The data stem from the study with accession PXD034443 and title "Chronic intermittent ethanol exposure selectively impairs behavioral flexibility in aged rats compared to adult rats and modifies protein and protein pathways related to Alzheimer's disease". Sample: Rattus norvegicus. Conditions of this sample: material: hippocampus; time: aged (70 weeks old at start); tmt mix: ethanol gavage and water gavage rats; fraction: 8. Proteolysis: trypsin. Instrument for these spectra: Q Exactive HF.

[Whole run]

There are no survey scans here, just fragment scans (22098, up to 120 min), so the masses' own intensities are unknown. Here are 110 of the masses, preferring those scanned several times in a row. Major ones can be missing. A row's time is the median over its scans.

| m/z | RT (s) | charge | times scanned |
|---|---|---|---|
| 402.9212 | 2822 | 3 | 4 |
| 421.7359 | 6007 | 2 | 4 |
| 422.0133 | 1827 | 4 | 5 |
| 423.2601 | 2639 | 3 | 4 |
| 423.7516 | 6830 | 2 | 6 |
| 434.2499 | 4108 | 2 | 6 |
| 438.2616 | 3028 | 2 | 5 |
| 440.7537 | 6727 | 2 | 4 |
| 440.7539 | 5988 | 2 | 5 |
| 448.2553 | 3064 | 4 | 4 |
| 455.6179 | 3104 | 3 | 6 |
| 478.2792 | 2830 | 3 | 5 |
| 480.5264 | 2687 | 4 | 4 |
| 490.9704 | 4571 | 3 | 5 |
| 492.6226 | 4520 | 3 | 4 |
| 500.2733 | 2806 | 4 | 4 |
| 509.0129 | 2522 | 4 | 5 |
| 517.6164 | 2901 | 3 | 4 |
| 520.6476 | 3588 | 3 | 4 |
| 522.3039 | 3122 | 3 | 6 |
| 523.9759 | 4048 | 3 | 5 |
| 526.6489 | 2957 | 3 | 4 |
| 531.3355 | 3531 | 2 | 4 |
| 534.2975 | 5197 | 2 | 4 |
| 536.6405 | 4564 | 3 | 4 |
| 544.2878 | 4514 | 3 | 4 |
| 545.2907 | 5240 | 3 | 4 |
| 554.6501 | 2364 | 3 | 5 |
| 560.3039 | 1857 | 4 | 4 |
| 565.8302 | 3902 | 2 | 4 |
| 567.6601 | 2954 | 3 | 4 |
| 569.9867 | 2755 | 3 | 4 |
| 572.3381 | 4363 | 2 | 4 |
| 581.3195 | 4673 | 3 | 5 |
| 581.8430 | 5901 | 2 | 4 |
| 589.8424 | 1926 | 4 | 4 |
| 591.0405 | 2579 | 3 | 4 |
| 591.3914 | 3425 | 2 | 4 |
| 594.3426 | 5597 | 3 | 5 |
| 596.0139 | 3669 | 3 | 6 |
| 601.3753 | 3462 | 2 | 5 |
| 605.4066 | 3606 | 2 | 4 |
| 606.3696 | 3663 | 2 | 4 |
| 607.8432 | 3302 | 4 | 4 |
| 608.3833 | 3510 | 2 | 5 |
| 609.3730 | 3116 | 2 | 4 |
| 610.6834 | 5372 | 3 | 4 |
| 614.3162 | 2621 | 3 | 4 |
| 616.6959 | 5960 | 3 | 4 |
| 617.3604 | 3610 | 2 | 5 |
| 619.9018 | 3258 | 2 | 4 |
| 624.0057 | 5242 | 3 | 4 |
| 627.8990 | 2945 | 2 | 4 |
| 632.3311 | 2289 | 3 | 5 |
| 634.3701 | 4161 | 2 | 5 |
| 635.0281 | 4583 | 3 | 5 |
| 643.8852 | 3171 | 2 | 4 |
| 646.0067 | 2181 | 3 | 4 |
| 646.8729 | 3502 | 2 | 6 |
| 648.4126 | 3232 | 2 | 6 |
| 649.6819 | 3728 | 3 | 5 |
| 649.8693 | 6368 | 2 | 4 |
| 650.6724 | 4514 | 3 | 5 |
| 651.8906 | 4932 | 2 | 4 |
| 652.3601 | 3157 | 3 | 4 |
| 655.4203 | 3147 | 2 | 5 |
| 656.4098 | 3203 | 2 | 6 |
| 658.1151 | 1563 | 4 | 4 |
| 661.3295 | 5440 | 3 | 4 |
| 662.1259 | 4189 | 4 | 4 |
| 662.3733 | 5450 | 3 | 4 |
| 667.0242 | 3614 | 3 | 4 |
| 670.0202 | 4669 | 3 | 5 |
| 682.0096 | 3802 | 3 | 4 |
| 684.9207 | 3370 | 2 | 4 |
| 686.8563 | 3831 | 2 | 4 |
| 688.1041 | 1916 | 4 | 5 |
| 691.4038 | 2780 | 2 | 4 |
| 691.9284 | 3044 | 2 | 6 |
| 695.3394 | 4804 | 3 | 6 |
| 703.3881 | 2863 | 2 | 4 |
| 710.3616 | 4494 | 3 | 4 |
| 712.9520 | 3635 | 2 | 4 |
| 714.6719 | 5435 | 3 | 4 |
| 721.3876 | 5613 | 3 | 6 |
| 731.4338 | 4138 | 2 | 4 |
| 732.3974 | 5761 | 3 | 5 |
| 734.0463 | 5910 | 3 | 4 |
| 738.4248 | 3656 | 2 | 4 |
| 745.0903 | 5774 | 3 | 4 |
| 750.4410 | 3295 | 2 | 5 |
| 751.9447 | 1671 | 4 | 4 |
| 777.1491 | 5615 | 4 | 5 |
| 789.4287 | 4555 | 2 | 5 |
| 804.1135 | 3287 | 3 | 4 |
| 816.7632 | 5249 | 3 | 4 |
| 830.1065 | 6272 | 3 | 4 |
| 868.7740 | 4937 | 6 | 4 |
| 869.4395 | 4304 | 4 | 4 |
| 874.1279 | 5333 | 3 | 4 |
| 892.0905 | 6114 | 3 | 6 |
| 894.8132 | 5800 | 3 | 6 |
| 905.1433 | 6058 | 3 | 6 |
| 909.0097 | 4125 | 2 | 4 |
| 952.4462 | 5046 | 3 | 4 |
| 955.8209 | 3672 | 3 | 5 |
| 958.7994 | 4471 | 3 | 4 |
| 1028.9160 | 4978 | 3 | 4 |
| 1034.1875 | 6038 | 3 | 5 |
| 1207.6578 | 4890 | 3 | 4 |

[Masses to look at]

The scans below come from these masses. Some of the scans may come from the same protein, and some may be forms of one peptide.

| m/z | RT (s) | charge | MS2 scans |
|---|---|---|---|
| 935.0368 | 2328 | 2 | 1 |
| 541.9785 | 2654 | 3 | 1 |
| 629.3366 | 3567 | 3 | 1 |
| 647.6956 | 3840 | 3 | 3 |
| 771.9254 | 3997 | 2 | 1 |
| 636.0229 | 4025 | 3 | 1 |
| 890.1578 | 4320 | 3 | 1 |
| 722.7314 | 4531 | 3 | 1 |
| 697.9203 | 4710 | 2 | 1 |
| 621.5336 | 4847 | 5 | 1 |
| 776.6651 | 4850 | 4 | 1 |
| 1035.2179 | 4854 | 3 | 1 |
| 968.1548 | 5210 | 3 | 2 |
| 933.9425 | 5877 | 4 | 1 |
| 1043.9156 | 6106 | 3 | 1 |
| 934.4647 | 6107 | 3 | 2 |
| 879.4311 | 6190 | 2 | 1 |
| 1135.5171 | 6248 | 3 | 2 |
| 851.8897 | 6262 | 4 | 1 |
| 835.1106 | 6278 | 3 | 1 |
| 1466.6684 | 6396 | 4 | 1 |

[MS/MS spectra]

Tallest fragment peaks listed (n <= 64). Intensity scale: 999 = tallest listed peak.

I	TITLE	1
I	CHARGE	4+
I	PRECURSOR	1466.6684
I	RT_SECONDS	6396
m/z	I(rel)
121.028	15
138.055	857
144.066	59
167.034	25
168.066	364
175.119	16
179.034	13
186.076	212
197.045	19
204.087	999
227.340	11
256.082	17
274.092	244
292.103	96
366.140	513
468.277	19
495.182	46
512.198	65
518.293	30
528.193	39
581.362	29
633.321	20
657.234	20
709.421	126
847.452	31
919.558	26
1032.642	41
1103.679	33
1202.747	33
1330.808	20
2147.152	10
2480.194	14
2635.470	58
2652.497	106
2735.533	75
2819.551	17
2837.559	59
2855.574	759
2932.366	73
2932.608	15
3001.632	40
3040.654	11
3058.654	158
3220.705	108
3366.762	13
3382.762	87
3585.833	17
Assignments: 175.119 y1; 518.293 y4; 633.321 y5; 847.452 y7; 468.277 b1; 581.362 b2; 709.421 b3; 919.558 b5; 1032.642 b6; 1103.679 b7; 1202.747 b8; 1330.808 b9; 138.055 HexNAc fragment; 144.066 HexNAc fragment; 168.066 HexNAc-2H2O; 186.076 HexNAc-H2O; 204.087 HexNAc; 274.092 NeuAc-H2O; 292.103 NeuAc; 366.140 HexHexNAc; 512.198 HexHexNAcFuc; 528.193 Hex2HexNAc; 657.234 HexHexNAcNeuAc; 2652.497 Y0; 2855.574 Y1; 3001.632 Y1+Fuc; 3058.654 Y2; 3220.705 Y3; 3382.762 Y4
Best candidate: [TMTpro]-YLQPLLAVQFTN[Glycan:HexNAc6Hex6Fuc1NeuAc3]LTLDTEIR as its M+1 isotope
Chance of being right: 90%
Also possible: none found

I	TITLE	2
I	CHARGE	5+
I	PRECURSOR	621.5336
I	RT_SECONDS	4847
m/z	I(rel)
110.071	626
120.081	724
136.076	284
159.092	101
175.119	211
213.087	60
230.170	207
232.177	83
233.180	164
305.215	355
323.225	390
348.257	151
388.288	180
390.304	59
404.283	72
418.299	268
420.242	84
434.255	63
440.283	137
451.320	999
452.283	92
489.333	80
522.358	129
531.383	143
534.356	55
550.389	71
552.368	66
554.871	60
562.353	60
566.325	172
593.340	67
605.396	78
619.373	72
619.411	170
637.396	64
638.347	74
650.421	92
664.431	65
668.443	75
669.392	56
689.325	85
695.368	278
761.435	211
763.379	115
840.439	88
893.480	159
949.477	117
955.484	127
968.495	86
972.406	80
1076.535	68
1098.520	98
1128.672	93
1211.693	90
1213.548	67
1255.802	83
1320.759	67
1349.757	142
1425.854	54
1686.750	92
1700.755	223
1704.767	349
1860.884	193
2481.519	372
Assignments: 451.320 y1; 522.358 y2; 619.411 y3; 554.871 y5++; 1255.802 y6; 420.242 b1; 638.347 b3; 695.368 b4; 955.484 b6; 637.396 internal-FGK[TMTpro]; 120.081 immonium F; 136.076 immonium Y; 305.215 whole tag
Best candidate: [TMTpro]-DFAGPYFVSEDNMAFGK[TMTpro]PAK[TMTpro]
Chance of being right: 90%
Also possible: none found

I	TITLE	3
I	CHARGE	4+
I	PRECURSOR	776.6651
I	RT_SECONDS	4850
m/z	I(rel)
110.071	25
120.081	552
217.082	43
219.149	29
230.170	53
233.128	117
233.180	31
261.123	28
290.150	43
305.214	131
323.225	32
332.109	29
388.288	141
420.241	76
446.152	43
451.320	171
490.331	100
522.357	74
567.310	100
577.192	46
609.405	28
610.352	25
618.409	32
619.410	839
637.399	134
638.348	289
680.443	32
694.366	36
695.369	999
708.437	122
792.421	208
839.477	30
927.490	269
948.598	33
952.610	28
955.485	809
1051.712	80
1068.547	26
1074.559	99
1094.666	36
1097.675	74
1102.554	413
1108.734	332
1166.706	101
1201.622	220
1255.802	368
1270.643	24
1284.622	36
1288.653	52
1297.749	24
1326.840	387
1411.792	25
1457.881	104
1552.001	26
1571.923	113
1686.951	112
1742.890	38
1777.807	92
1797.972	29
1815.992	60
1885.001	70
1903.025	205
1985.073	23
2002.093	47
The same neutral mass as scan 2, in a different charge state and at about the same time. Shared peaks include scan 2's b1, b3, b4, b6, y1, y2, y3 and y6.
Assignments: 451.320 y1; 522.357 y2; 619.410 y3; 1051.712 y4; 1108.734 y5; 1255.802 y6; 1326.840 y7; 1457.881 y8; 1571.923 y9; 1686.951 y10; 1815.992 y11; 1903.025 y12; 2002.093 y13; 420.241 b1; 567.310 b2; 638.348 b3; 695.369 b4; 792.421 b5; 955.485 b6; 1102.554 b7; 1201.622 b8; 1288.653 b9; 1777.807 b13; 1797.972 y11-H2O; 1885.001 y12-H2O; 1985.073 y13-NH3; 1270.643 b9-H2O; 610.352 a3; 927.490 a6; 1074.559 a7; 217.082 internal-SE; 233.128 internal-PY-CO; 261.123 internal-PY; 332.109 internal-SED; 446.152 internal-SEDN; 490.331 internal-GK[TMTpro]; 637.399 internal-FGK[TMTpro]; 708.437 internal-AFGK[TMTpro]; 120.081 immonium F; 305.214 whole tag
Best candidate: [TMTpro]-DFAGPYFVSEDNMAFGK[TMTpro]PAK[TMTpro]
Chance of being right: 99%
Also possible: none found

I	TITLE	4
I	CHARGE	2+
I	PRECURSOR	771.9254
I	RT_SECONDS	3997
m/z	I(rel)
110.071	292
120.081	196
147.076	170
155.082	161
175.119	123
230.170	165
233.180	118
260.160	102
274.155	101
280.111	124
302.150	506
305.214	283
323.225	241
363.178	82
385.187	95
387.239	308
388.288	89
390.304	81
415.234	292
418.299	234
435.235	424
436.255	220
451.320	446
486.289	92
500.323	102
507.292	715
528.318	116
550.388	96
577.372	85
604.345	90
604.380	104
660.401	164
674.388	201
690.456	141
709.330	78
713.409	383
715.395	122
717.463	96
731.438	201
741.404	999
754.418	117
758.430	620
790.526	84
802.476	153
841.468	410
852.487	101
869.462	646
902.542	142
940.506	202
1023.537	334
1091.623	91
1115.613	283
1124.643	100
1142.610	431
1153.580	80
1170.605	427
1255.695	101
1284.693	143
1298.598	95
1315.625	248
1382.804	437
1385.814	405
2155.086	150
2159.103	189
Assignments: 147.076 y1; 260.160 y2; 674.388 y6; 436.255 b1; 507.292 b2; 604.345 b3; 741.404 b4; 869.462 b5; 435.235 b5++; 1023.537 b7; 1170.605 b8; 1153.580 b8-NH3; 713.409 a4; 841.468 a5; 1142.610 a8; 302.150 internal-PGF; 363.178 internal-PHQ; 415.234 internal-PGFI; 528.318 internal-PGFIL; 110.071 immonium H; 120.081 immonium F; 305.214 whole tag
Best candidate: [TMTpro]-MAPHQPGFILQ
Chance of being right: 99%
Also possible: none found

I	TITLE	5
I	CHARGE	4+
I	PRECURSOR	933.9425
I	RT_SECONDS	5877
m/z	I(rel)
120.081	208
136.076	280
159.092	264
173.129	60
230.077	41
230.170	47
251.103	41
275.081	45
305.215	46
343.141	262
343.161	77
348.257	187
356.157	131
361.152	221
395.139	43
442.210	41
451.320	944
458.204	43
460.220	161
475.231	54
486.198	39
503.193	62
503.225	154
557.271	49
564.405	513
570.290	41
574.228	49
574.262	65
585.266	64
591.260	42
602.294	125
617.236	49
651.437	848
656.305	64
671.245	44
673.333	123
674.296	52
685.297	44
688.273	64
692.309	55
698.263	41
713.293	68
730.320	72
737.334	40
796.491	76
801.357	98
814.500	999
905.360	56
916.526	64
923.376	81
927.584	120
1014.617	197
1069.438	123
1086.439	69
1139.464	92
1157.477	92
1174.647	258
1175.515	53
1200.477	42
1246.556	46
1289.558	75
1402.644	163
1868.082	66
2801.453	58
Assignments: 451.320 y1; 564.405 y2; 651.437 y3; 814.500 y4; 927.584 y5; 1014.617 y6; 1174.647 y7; 361.152 b3; 460.220 b4; 591.260 b5; 692.309 b6; 923.376 b8; 1086.439 b9; 1157.477 b10; 796.491 y4-H2O; 343.141 b3-H2O; 442.210 b4-H2O; 674.296 b6-H2O; 905.360 b8-H2O; 1139.464 b10-H2O; 230.077 internal-DN; 251.103 internal-YS; 275.081 internal-C[Carbamidomethyl]GG; 343.161 internal-LDN; 356.157 internal-PSGN; 395.139 internal-C[Carbamidomethyl]AY; 503.193 internal-DNIC[Carbamidomethyl]; 503.225 internal-PSGNF; 602.294 internal-PSGNFV; 120.081 immonium F; 136.076 immonium Y; 159.092 immonium W; 305.215 whole tag
Best candidate: SSWVMTC[Carbamidomethyl]AYAPSGNFVAC[Carbamidomethyl]GGLDNIC[Carbamidomethyl]SIYSLK[TMTpro]
Chance of being right: 90%
Also possible: none found

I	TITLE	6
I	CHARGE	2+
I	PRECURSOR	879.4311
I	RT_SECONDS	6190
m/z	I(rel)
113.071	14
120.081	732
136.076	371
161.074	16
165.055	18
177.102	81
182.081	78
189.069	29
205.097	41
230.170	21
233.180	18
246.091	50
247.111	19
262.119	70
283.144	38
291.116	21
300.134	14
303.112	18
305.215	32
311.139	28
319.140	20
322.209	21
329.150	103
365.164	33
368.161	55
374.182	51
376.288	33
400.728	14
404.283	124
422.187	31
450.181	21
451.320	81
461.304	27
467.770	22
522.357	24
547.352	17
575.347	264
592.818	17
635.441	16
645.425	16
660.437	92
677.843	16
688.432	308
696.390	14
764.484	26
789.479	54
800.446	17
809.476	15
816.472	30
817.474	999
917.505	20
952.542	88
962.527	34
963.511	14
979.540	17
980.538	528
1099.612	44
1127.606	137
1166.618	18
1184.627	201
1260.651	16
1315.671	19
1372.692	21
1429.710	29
Assignments: 182.081 y1; 329.150 y2; 404.283 b1; 461.304 b2; 575.347 b3; 688.432 b4; 817.474 b5; 980.538 b6; 1127.606 b7; 1184.627 b8; 1315.671 b9; 1372.692 b10; 1429.710 b11; 311.139 y2-H2O; 368.161 y3-H2O; 800.446 b5-NH3; 962.527 b6-H2O; 963.511 b6-NH3; 1166.618 b8-H2O; 376.288 a1; 547.352 a3; 660.437 a4; 789.479 a5; 952.542 a6; 1099.612 a7; 161.074 internal-GM-CO; 177.102 internal-FG-CO; 189.069 internal-GM; 205.097 internal-FG; 246.091 internal-GMG; 262.119 internal-GGF; 303.112 internal-GMGG; 120.081 immonium F; 136.076 immonium Y; 305.215 whole tag
Best candidate: [TMTpro]-VGNIEYFGMGGFY
Chance of being right: 99%
Also possible: none found

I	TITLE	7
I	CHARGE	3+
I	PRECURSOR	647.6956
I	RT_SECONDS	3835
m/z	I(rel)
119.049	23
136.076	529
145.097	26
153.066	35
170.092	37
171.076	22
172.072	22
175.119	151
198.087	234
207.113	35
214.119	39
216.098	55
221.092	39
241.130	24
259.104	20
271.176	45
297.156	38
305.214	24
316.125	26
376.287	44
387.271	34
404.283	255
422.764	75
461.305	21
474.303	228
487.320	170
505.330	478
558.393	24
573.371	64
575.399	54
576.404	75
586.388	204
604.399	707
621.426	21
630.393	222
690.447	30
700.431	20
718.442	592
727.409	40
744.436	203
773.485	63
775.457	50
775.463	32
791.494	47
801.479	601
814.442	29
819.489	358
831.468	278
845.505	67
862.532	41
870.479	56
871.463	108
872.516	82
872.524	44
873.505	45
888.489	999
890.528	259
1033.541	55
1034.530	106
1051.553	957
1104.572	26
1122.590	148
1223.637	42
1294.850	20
Assignments: 175.119 y1; 387.271 y3; 474.303 y4; 573.371 y5; 630.393 y6; 744.436 y7; 831.468 y8; 888.489 y9; 1051.553 y10; 1122.590 y11; 1223.637 y12; 404.283 b1; 505.330 b2; 604.399 b3; 718.442 b4; 819.489 b5; 890.528 b6; 271.176 y2-NH3; 727.409 y7-NH3; 814.442 y8-NH3; 870.479 y9-H2O; 871.463 y9-NH3; 1033.541 y10-H2O; 1034.530 y10-NH3; 1104.572 y11-H2O; 487.320 b2-H2O; 586.388 b3-H2O; 700.431 b4-H2O; 801.479 b5-H2O; 872.516 b6-H2O; 873.505 b6-NH3; 376.287 a1; 576.404 a3; 690.447 a4; 791.494 a5; 862.532 a6; 172.072 internal-NG; 198.087 internal-NT-H2O; 214.119 internal-VN; 216.098 internal-NT; 221.092 internal-YG; 259.104 internal-GSN; 316.125 internal-GSNG; 136.076 immonium Y; 305.214 whole tag
Best candidate: [TMTpro]-VTVNTAYGSNGVSVLR
Chance of being right: 99%
Also possible: none found

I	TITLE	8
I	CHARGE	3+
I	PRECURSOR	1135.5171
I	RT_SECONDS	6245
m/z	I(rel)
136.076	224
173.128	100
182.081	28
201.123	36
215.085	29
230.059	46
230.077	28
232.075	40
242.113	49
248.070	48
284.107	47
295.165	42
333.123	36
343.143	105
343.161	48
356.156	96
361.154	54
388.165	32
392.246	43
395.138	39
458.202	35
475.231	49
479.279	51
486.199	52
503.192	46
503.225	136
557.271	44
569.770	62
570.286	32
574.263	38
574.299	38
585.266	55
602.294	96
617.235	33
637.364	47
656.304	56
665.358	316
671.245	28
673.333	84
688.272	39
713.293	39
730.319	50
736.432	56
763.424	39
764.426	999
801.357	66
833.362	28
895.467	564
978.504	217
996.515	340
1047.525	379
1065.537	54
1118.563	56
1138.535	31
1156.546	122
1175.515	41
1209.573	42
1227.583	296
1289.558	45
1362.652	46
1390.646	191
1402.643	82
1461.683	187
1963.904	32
Assignments: 182.081 y1; 295.165 y2; 392.246 b1; 479.279 b2; 665.358 b3; 764.426 b4; 895.467 b5; 996.515 b6; 1156.546 b7; 1227.583 b8; 1390.646 b9; 1461.683 b10; 1963.904 b15; 978.504 b6-H2O; 1138.535 b7-H2O; 1209.573 b8-H2O; 637.364 a3; 736.432 a4; 1362.652 a9; 173.128 internal-SI-CO; 201.123 internal-SI; 230.059 internal-C[Carbamidomethyl]S-H2O; 230.077 internal-DN; 232.075 internal-C[Carbamidomethyl]A; 242.113 internal-PSG; 248.070 internal-C[Carbamidomethyl]S; 333.123 internal-TC[Carbamidomethyl]A; 343.143 internal-IC[Carbamidomethyl]S-H2O; 343.161 internal-LDN; 356.156 internal-PSGN; 361.154 internal-IC[Carbamidomethyl]S; 388.165 internal-NIC[Carbamidomethyl]; 395.138 internal-C[Carbamidomethyl]AY; 503.192 internal-DNIC[Carbamidomethyl]; 503.225 internal-PSGNF; 602.294 internal-PSGNFV; 136.076 immonium Y
Best candidate: [TMTpro]-SSWVMTC[Carbamidomethyl]AYAPSGNFVAC[Carbamidomethyl]GGLDNIC[Carbamidomethyl]SIY
Chance of being right: 90%
Also possible: none found

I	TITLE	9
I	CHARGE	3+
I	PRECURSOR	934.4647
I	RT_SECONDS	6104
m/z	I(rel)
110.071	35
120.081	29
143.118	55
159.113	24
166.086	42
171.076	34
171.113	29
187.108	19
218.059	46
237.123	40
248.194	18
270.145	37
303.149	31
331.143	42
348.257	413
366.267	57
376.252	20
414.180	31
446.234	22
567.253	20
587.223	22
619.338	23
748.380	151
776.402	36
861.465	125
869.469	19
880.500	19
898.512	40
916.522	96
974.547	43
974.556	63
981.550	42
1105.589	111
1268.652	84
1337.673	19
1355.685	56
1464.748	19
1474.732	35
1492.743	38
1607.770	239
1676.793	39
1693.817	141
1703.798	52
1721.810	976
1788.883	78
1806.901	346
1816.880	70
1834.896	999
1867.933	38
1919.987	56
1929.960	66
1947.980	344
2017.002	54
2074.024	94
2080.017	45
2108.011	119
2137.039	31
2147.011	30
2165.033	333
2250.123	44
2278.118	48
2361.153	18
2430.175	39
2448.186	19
Assignments: 166.086 y1; 237.123 y2; 376.252 b1; 619.338 b3; 748.380 b4; 861.465 b5; 974.547 b6; 1105.589 b7; 1268.652 b8; 1355.685 b9; 1492.743 b10; 1607.770 b11; 1721.810 b12; 1834.896 b13; 1947.980 b14; 2108.011 b15; 2165.033 b16; 2278.118 b17; 1337.673 b9-H2O; 1474.732 b10-H2O; 1703.798 b12-H2O; 1816.880 b13-H2O; 1929.960 b14-H2O; 2147.011 b16-H2O; 2361.153 b18-H2O; 2448.186 b19-H2O; 348.257 a1; 1464.748 a10; 1693.817 a12; 1806.901 a13; 1919.987 a14; 2080.017 a15; 2137.039 a16; 2250.123 a17; 143.118 internal-GI-CO; 159.113 internal-SV-CO; 171.113 internal-GI; 187.108 internal-SV; 218.059 internal-C[Carbamidomethyl]G; 331.143 internal-IC[Carbamidomethyl]G; 110.071 immonium H; 120.081 immonium F
Best candidate: [TMTpro]-ADQELLMYSHDNIIC[Carbamidomethyl]GITSVAF
Chance of being right: 99%
Also possible: none found

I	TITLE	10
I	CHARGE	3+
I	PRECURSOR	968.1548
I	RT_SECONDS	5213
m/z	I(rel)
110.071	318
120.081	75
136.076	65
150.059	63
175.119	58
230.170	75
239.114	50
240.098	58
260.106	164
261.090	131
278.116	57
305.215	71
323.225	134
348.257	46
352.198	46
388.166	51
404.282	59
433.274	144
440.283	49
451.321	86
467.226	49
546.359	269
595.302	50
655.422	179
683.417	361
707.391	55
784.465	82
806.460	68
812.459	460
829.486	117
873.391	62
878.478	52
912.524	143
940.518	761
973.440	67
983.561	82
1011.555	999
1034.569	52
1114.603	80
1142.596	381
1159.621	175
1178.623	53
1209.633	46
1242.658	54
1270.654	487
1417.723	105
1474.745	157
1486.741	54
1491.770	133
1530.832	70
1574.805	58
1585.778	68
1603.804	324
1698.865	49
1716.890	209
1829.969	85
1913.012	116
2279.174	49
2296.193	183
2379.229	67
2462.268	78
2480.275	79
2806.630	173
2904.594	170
Assignments: 150.059 y1; 278.116 y2; 973.440 y8; 433.274 b1; 546.359 b2; 683.417 b3; 812.459 b4; 940.518 b5; 1011.555 b6; 1142.596 b7; 1270.654 b8; 1417.723 b9; 1474.745 b10; 260.106 y2-H2O; 261.090 y2-NH3; 388.166 y3-H2O; 1585.778 b11-NH3; 1698.865 b12-NH3; 2379.229 b18-NH3; 2480.275 b19-NH3; 655.422 a3; 784.465 a4; 912.524 a5; 983.561 a6; 1114.603 a7; 1242.658 a8; 239.114 internal-TH; 352.198 internal-LTH; 467.226 internal-THLD; 110.071 immonium H; 120.081 immonium F; 305.215 whole tag
Best candidate: [TMTpro]-QLHEQAMQFGQLLTHLDTTQQM
Chance of being right: 99%
Also possible: none found

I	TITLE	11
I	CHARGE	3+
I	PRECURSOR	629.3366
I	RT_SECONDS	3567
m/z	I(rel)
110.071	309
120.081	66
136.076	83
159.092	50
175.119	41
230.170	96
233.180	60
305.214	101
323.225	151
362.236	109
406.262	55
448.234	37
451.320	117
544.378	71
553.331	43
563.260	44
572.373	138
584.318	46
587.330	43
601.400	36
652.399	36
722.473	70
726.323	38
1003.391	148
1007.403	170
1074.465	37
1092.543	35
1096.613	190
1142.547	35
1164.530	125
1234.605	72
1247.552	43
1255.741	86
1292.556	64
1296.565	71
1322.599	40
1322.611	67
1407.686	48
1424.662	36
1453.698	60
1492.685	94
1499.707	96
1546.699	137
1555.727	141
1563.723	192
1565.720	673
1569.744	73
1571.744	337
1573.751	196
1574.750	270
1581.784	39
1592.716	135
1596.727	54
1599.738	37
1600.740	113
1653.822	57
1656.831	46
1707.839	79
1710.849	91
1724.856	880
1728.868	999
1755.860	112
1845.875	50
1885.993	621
Assignments: 451.320 y1; 722.473 y4; 1234.605 y9; 406.262 b1; 553.331 b2; 652.399 b3; 1164.530 b8; 1322.599 b10; 1885.993 p; 120.081 immonium F; 305.214 whole tag
Best candidate: [TMTpro]-TFVSGAC[Carbamidomethyl]DASIK[TMTpro] + a sodium ion in place of a proton (+21.982 Da) (site open)
Chance of being right: 40%
Also possible: none found

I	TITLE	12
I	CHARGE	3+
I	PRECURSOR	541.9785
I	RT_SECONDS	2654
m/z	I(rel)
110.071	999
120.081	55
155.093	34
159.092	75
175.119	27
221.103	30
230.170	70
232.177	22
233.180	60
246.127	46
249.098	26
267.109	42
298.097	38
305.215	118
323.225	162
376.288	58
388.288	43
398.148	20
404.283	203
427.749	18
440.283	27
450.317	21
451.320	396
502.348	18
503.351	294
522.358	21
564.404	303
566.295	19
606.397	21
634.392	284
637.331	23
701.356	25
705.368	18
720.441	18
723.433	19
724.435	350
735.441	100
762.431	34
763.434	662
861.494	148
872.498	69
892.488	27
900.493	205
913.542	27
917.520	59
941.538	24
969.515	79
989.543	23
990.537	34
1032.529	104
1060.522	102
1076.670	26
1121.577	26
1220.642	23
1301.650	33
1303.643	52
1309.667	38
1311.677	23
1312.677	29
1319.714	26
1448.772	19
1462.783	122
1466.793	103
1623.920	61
Assignments: 451.320 y1; 564.404 y2; 724.435 y3; 861.494 y4; 990.537 y5; 1121.577 y6; 1220.642 y7; 404.283 b1; 503.351 b2; 634.392 b3; 763.434 b4; 900.493 b5; 1060.522 b6; 376.288 a1; 606.397 a3; 735.441 a4; 872.498 a5; 1032.529 a6; 1623.920 p; 249.098 internal-EH-H2O; 267.109 internal-EH; 298.097 internal-HC[Carbamidomethyl]; 398.148 internal-MEH; 110.071 immonium H; 305.215 whole tag
Best candidate: [TMTpro]-VVMEHC[Carbamidomethyl]LK[TMTpro]
Chance of being right: 99%
Also possible: none found

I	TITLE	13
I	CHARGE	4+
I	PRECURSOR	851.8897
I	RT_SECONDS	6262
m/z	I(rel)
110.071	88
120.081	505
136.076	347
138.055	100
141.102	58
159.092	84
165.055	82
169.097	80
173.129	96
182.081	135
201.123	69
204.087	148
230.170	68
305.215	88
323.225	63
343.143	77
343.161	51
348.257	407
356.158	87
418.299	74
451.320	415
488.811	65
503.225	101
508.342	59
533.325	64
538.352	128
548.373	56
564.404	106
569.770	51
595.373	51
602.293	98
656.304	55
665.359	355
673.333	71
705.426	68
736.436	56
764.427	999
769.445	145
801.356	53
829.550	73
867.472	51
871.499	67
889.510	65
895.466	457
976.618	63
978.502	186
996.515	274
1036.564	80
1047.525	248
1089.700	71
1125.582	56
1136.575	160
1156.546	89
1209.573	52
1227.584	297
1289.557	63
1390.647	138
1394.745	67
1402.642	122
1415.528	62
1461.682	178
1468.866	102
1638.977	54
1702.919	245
The same neutral mass as scan 8, at another charge and at about the same time. Recurring here: that scan's b4, b5, b6, b7, b8, b9, b10 and y1.
Assignments: 182.081 y1; 665.359 b3; 764.427 b4; 895.466 b5; 996.515 b6; 1156.546 b7; 1227.584 b8; 1390.647 b9; 1461.682 b10; 978.502 b6-H2O; 1209.573 b8-H2O; 736.436 a4; 867.472 a5; 141.102 internal-AP-CO; 169.097 internal-AP; 173.129 internal-SI-CO; 201.123 internal-SI; 343.161 internal-LDN; 356.158 internal-PSGN; 503.225 internal-PSGNF; 602.293 internal-PSGNFV; 120.081 immonium F; 136.076 immonium Y; 159.092 immonium W; 305.215 whole tag
Best candidate: [TMTpro]-SSWVMTC[Carbamidomethyl]AYAPSGNFVAC[Carbamidomethyl]GGLDNIC[Carbamidomethyl]SIY
Chance of being right: 90%
Also possible: none found

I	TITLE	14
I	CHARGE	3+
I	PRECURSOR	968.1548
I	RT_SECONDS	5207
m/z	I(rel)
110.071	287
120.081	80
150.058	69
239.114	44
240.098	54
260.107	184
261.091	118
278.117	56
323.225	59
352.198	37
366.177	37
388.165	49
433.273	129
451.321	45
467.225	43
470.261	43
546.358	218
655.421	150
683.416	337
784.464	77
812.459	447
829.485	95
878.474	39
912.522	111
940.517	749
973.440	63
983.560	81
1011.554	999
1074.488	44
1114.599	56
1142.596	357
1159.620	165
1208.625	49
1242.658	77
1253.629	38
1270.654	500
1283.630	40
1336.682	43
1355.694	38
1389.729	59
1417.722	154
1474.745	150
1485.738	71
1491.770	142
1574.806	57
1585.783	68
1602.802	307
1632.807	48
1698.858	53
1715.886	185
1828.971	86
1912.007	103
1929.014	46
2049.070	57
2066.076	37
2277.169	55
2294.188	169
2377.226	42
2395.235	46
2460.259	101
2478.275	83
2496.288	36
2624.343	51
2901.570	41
The same precursor as scan 10 and at about the same time. Recurring here: scan 10's b6, b7, b8, b9, b10, y1, y2 and y8.
Assignments: 150.058 y1; 278.117 y2; 973.440 y8; 1074.488 y9; 1485.738 y13; 1632.807 y14; 433.273 b1; 546.358 b2; 683.416 b3; 812.459 b4; 940.517 b5; 1011.554 b6; 1142.596 b7; 1270.654 b8; 1417.722 b9; 1474.745 b10; 1602.802 b11; 1715.886 b12; 1828.971 b13; 260.107 y2-H2O; 261.091 y2-NH3; 388.165 y3-H2O; 1283.630 y11-NH3; 1253.629 b8-NH3; 1585.783 b11-NH3; 1698.858 b12-NH3; 1912.007 b14-H2O; 2049.070 b15-H2O; 2277.169 b17-H2O; 655.421 a3; 784.464 a4; 912.522 a5; 983.560 a6; 1114.599 a7; 1242.658 a8; 1389.729 a9; 1574.806 a11; 239.114 internal-TH; 352.198 internal-LTH; 366.177 internal-HLD; 467.225 internal-THLD; 110.071 immonium H; 120.081 immonium F
Best candidate: [TMTpro]-QLHEQAMQFGQLLTHLDTTQQM
Chance of being right: 99%
Also possible: none found

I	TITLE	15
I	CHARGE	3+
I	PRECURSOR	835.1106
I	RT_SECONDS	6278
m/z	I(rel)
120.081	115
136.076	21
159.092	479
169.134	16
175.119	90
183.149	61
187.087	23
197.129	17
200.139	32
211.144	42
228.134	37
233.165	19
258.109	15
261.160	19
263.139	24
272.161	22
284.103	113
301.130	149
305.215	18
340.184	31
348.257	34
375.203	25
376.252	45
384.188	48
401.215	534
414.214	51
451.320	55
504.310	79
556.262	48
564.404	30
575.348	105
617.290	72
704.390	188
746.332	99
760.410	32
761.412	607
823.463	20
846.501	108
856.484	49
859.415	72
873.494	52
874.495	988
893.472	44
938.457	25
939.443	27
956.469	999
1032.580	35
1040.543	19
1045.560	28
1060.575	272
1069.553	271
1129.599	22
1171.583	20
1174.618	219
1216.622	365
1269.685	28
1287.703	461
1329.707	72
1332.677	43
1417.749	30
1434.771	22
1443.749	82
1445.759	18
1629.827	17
Assignments: 175.119 y1; 401.215 y3; 617.290 y5; 746.332 y6; 859.415 y7; 956.469 y8; 1069.553 y9; 1216.622 y10; 1329.707 y11; 1443.749 y12; 1629.827 y13; 376.252 b1; 504.310 b2; 575.348 b3; 704.390 b4; 761.412 b5; 874.495 b6; 1060.575 b7; 1174.618 b8; 1287.703 b9; 1434.771 b10; 384.188 y3-NH3; 938.457 y8-H2O; 939.443 y8-NH3; 856.484 b6-H2O; 1269.685 b9-H2O; 1417.749 b10-NH3; 348.257 a1; 846.501 a6; 1032.580 a7; 183.149 internal-LP-CO; 200.139 internal-NL-CO; 211.144 internal-LP; 228.134 internal-NL; 233.165 internal-LF-CO; 258.109 internal-AEG; 261.160 internal-LF; 301.130 internal-WN; 340.184 internal-PLE; 375.203 internal-NLF; 414.214 internal-LWN; 556.262 internal-PLETD; 120.081 immonium F; 159.092 immonium W; 305.215 whole tag
Best candidate: [TMTpro]-AQAEGLWNLFLPLETDPER
Chance of being right: 99%
Also possible: none found

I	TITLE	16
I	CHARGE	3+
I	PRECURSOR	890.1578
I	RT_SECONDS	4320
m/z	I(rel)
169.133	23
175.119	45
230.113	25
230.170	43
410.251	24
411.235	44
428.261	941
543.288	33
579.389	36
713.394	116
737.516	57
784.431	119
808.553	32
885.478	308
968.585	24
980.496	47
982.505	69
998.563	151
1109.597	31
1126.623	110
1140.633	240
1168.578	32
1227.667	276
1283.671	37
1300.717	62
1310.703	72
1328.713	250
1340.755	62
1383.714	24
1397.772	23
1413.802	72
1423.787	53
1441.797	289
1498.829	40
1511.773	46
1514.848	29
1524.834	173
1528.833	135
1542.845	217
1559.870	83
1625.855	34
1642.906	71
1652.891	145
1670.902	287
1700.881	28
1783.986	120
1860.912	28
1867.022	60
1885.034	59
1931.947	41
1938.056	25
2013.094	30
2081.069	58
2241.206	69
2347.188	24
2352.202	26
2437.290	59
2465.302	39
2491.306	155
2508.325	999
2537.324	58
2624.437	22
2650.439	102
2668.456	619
Assignments: 175.119 y1; 428.261 y4; 543.288 y5; 713.394 y7; 784.431 y8; 885.478 y9; 998.563 y10; 1126.623 y11; 1340.755 y13; 1528.833 y15; 1700.881 y17; 1860.912 y18; 1931.947 y19; 737.516 b1; 808.553 b2; 968.585 b3; 1140.633 b5; 1227.667 b6; 1328.713 b7; 1441.797 b8; 1542.845 b9; 1670.902 b10; 1783.986 b11; 1885.034 b12; 2013.094 b14; 2241.206 b16; 410.251 y4-H2O; 411.235 y4-NH3; 1109.597 y11-NH3; 1625.855 y16-H2O; 1310.703 b7-H2O; 1423.787 b8-H2O; 1524.834 b9-H2O; 1652.891 b10-H2O; 1867.022 b12-H2O; 1938.056 b13-H2O; 1300.717 a7; 1413.802 a8; 1514.848 a9; 1642.906 a10; 2668.456 p; 230.113 internal-TQ
Best candidate: [TMTpro]-K[TMTpro]AC[Carbamidomethyl]GDSTLTQITAGLDPVGR
Chance of being right: 99%
Also possible: none found

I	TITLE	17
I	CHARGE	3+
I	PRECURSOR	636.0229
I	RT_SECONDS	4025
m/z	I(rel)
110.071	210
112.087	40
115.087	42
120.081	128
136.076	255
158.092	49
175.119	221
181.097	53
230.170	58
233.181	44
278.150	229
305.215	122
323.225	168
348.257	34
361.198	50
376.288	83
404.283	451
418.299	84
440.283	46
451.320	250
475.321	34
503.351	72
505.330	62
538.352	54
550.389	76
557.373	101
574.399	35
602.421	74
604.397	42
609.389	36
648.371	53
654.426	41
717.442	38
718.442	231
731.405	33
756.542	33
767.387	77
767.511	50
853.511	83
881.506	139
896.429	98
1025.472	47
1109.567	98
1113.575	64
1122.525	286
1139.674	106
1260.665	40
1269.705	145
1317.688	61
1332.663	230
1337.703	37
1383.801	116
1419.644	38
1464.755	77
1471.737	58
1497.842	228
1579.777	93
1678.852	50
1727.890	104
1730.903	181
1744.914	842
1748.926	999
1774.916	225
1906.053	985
Assignments: 175.119 y1; 767.387 y6; 896.429 y7; 1025.472 y8; 1122.525 y9; 1332.663 y11; 418.299 b1; 574.399 b2; 1139.674 b7; 1383.801 b9; 1497.842 b10; 158.092 y1-NH3; 1471.737 y12-NH3; 557.373 b2-NH3; 654.426 b3-NH3; 767.511 b4-NH3; 1906.053 p; 112.087 immonium R-NH3; 136.076 immonium Y; 305.215 whole tag
Best candidate: [TMTpro]-IRPLPEEMLNYAR
Chance of being right: 99%
Also possible: none found

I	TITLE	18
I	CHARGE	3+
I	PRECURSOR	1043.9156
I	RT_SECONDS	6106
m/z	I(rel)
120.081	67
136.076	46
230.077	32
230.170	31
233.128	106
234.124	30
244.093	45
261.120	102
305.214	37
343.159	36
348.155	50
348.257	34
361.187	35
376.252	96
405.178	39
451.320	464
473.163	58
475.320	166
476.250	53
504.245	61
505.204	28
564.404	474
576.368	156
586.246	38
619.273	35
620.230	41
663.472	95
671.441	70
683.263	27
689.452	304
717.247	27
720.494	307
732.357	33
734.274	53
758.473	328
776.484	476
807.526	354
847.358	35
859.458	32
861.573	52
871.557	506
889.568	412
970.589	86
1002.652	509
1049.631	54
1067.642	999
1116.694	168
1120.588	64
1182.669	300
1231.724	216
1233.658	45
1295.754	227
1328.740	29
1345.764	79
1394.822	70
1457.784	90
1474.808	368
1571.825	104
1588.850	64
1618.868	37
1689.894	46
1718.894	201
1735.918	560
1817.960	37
Assignments: 451.320 y1; 564.404 y2; 663.472 y3; 720.494 y4; 807.526 y5; 970.589 y6; 1067.642 y7; 1182.669 y8; 1295.754 y9; 1394.822 y10; 376.252 b1; 475.320 b2; 576.368 b3; 689.452 b4; 776.484 b5; 889.568 b6; 1002.652 b7; 1116.694 b8; 1231.724 b9; 1345.764 b10; 1474.808 b11; 1588.850 b12; 1735.918 b13; 1049.631 y7-H2O; 671.441 b4-H2O; 758.473 b5-H2O; 871.557 b6-H2O; 1328.740 b10-NH3; 1457.784 b11-NH3; 1571.825 b12-NH3; 1718.894 b13-NH3; 1817.960 b14-NH3; 348.257 a1; 861.573 a6; 230.077 internal-ND; 244.093 internal-NE; 343.159 internal-LND; 348.155 internal-PYS; 361.187 internal-NFV; 405.178 internal-PYSG; 473.163 internal-NDNE; 504.245 internal-PYSGV; 505.204 internal-NENF; 120.081 immonium F; 136.076 immonium Y; 305.214 whole tag
Best candidate: [TMTpro]-AVTLSILNDNENFVLDPYSGVIK[TMTpro]
Chance of being right: 99%
Also possible: none found

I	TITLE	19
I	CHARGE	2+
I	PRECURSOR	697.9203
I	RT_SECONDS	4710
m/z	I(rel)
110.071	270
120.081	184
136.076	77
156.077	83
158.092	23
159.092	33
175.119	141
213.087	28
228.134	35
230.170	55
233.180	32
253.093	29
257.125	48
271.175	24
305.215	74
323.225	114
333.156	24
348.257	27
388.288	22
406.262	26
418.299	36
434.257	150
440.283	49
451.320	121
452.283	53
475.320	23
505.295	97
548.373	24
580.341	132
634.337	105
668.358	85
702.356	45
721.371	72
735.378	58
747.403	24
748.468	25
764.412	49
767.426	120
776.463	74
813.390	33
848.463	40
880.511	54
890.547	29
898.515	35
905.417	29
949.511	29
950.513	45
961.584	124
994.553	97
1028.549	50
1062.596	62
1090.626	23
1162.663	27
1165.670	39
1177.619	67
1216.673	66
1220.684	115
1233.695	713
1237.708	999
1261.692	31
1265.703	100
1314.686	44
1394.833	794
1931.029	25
Assignments: 175.119 y1; 890.547 y7; 961.584 y8; 434.257 b1; 505.295 b2; 668.358 b3; 767.426 b4; 880.511 b5; 994.553 b6; 158.092 y1-NH3; 271.175 y2-NH3; 406.262 a1; 1394.833 p; 136.076 immonium Y; 305.215 whole tag
Best candidate: [TMTpro]-EAYVLNIIR
Chance of being right: 99%
Also possible: none found

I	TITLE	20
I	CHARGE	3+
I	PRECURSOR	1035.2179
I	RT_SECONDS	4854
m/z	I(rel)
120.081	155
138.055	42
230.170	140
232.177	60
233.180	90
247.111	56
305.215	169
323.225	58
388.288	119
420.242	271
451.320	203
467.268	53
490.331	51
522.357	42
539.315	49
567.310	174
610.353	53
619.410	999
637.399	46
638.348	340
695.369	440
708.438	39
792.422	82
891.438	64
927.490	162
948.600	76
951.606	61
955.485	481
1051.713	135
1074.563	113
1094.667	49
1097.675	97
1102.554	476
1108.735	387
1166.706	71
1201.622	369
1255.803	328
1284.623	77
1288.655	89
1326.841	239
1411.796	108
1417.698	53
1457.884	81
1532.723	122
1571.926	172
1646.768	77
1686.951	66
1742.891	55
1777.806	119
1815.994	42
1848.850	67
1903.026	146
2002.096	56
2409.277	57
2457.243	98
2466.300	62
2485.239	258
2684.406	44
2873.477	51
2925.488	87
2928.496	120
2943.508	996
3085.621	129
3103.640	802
The same neutral mass as scan 2, at another charge and at about the same time. The peaks in common include scan 2's b1, b3, b4, b6, y1, y2, y3 and y6.
Assignments: 451.320 y1; 522.357 y2; 619.410 y3; 1051.713 y4; 1108.735 y5; 1255.803 y6; 1326.841 y7; 1457.884 y8; 1571.926 y9; 1686.951 y10; 1815.994 y11; 1903.026 y12; 2002.096 y13; 2409.277 y16; 2466.300 y17; 2684.406 y19; 420.242 b1; 567.310 b2; 638.348 b3; 695.369 b4; 792.422 b5; 955.485 b6; 1102.554 b7; 1201.622 b8; 1288.655 b9; 1417.698 b10; 1532.723 b11; 1646.768 b12; 1777.806 b13; 1848.850 b14; 2485.239 b17; 539.315 a2; 610.353 a3; 927.490 a6; 1074.563 a7; 2457.243 a17; 3103.640 p; 490.331 internal-GK[TMTpro]; 637.399 internal-FGK[TMTpro]; 708.438 internal-AFGK[TMTpro]; 120.081 immonium F; 305.215 whole tag
Best candidate: [TMTpro]-DFAGPYFVSEDNMAFGK[TMTpro]PAK[TMTpro]
Chance of being right: 99%
Also possible: none found

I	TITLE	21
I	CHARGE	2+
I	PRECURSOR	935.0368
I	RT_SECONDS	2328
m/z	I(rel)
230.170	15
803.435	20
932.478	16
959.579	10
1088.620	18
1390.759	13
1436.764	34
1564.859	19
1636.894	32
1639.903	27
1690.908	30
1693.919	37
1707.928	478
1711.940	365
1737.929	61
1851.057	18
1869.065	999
Assignments: 932.478 y5; 1088.620 b4; 1869.065 p
Best candidate: [TMTpro]-AK[TMTpro]EEGSWK[TMTpro] plus a sodium ion in place of a proton (+21.982 Da), site not determined
Chance of being right: 40%
Also possible: none found

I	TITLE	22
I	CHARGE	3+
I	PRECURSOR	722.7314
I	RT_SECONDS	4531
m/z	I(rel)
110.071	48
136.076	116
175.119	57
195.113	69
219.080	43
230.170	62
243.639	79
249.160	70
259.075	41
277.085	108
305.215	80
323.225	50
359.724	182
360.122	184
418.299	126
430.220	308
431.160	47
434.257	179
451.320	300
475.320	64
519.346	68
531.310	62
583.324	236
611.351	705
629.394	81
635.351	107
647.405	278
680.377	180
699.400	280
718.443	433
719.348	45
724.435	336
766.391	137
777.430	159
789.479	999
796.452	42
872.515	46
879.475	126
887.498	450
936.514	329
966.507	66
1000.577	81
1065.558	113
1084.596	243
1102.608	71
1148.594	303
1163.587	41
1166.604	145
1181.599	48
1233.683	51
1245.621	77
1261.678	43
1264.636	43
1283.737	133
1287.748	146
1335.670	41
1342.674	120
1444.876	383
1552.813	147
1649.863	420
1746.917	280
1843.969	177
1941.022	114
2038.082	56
Assignments: 451.320 y1; 611.351 y2; 724.435 y3; 887.498 y4; 1000.577 y5; 418.299 b1; 519.346 b2; 647.405 b3; 718.443 b4; 789.479 b5; 936.514 b6; 1065.558 b7; 1166.604 b8; 1084.596 y6-NH3; 629.394 b3-H2O; 872.515 b6-CH4SO; 1102.608 b8-CH4SO; 1148.594 b8-H2O; 1261.678 b9-H2O; 219.080 internal-AM[Oxidation]; 259.075 internal-M[Oxidation]E-H2O; 277.085 internal-M[Oxidation]E; 136.076 immonium Y; 305.215 whole tag
Best candidate: [TMTpro]-ITQAAM[Oxidation]ETIYLC[Carbamidomethyl]K[TMTpro]
Chance of being right: 99%
Also possible: none found

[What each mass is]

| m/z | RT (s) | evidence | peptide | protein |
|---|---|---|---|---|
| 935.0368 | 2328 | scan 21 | [TMTpro]-AK[TMTpro]EEGSWK[TMTpro] + a sodium ion in place of a proton (+21.982 Da) (site open) (only a guess) | Atp1b1, if the peptide is right |
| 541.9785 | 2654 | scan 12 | [TMTpro]-VVMEHC[Carbamidomethyl]LK[TMTpro] | Rufy3 |
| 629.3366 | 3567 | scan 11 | [TMTpro]-TFVSGAC[Carbamidomethyl]DASIK[TMTpro] with a sodium ion in place of a proton (+21.982 Da) (unlocalised) (only a guess) | Gnb2, if the peptide is right |
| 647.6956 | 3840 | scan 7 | [TMTpro]-VTVNTAYGSNGVSVLR | Nptn |
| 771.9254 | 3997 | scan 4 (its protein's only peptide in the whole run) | [TMTpro]-MAPHQPGFILQ | Vps37b (rests on one peptide) |
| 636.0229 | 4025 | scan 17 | [TMTpro]-IRPLPEEMLNYAR | Exosc10 |
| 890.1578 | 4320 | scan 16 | [TMTpro]-K[TMTpro]AC[Carbamidomethyl]GDSTLTQITAGLDPVGR | Gnb2 |
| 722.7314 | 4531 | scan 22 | [TMTpro]-ITQAAM[Oxidation]ETIYLC[Carbamidomethyl]K[TMTpro] | Rufy3 |
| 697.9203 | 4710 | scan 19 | [TMTpro]-EAYVLNIIR | Atp1b1 |
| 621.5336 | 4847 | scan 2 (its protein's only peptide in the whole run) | [TMTpro]-DFAGPYFVSEDNMAFGK[TMTpro]PAK[TMTpro] | Tmem222 (rests on one peptide) |
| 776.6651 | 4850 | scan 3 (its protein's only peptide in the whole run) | [TMTpro]-DFAGPYFVSEDNMAFGK[TMTpro]PAK[TMTpro] | Tmem222 (rests on one peptide) |
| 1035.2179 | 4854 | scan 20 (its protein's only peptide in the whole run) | [TMTpro]-DFAGPYFVSEDNMAFGK[TMTpro]PAK[TMTpro] | Tmem222 (rests on one peptide) |
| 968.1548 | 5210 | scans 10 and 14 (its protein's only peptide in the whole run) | [TMTpro]-QLHEQAMQFGQLLTHLDTTQQM | Dctn2 (rests on one peptide) |
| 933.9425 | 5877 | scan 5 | SSWVMTC[Carbamidomethyl]AYAPSGNFVAC[Carbamidomethyl]GGLDNIC[Carbamidomethyl]SIYSLK[TMTpro] | Gnb2 |
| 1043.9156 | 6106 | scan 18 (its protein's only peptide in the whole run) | [TMTpro]-AVTLSILNDNENFVLDPYSGVIK[TMTpro] | Pcdh9 (rests on one peptide) |
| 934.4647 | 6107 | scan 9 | [TMTpro]-ADQELLMYSHDNIIC[Carbamidomethyl]GITSVAF | Gnb2 |
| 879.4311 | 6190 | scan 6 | [TMTpro]-VGNIEYFGMGGFY | Atp1b1 |
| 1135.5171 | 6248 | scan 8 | [TMTpro]-SSWVMTC[Carbamidomethyl]AYAPSGNFVAC[Carbamidomethyl]GGLDNIC[Carbamidomethyl]SIY | Gnb2 |
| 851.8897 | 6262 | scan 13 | [TMTpro]-SSWVMTC[Carbamidomethyl]AYAPSGNFVAC[Carbamidomethyl]GGLDNIC[Carbamidomethyl]SIY | Gnb2 |
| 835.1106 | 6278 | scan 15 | [TMTpro]-AQAEGLWNLFLPLETDPER | Acad10 |
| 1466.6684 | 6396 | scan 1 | [TMTpro]-YLQPLLAVQFTN[Glycan:HexNAc6Hex6Fuc1NeuAc3]LTLDTEIR as its M+1 isotope | Atp1b1 |

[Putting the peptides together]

- Scans 1, 6 and 19: 3 peptides of Sodium/potassium-transporting ATPase subunit beta-1 (Atp1b1, P07340). These scans cover residues 99-107, 225-237 and 255-274 of its 304 residues. Scan 21 may belong here too.
- Scans 5, 8, 9, 13 and 16: 4 peptides of Guanine nucleotide-binding protein G(I)/G(S)/G(T) subunit beta-2 (Gnb2, P54313). These scans cover residues 23-42, 97-127 and 257-278 of its 340 residues. Scan 11 may belong here too.
- Scans 12 and 22: 2 peptides of Protein RUFY3 (Rufy3, Q5FVJ0). These scans cover residues 18-30 and 106-113 of its 469 residues.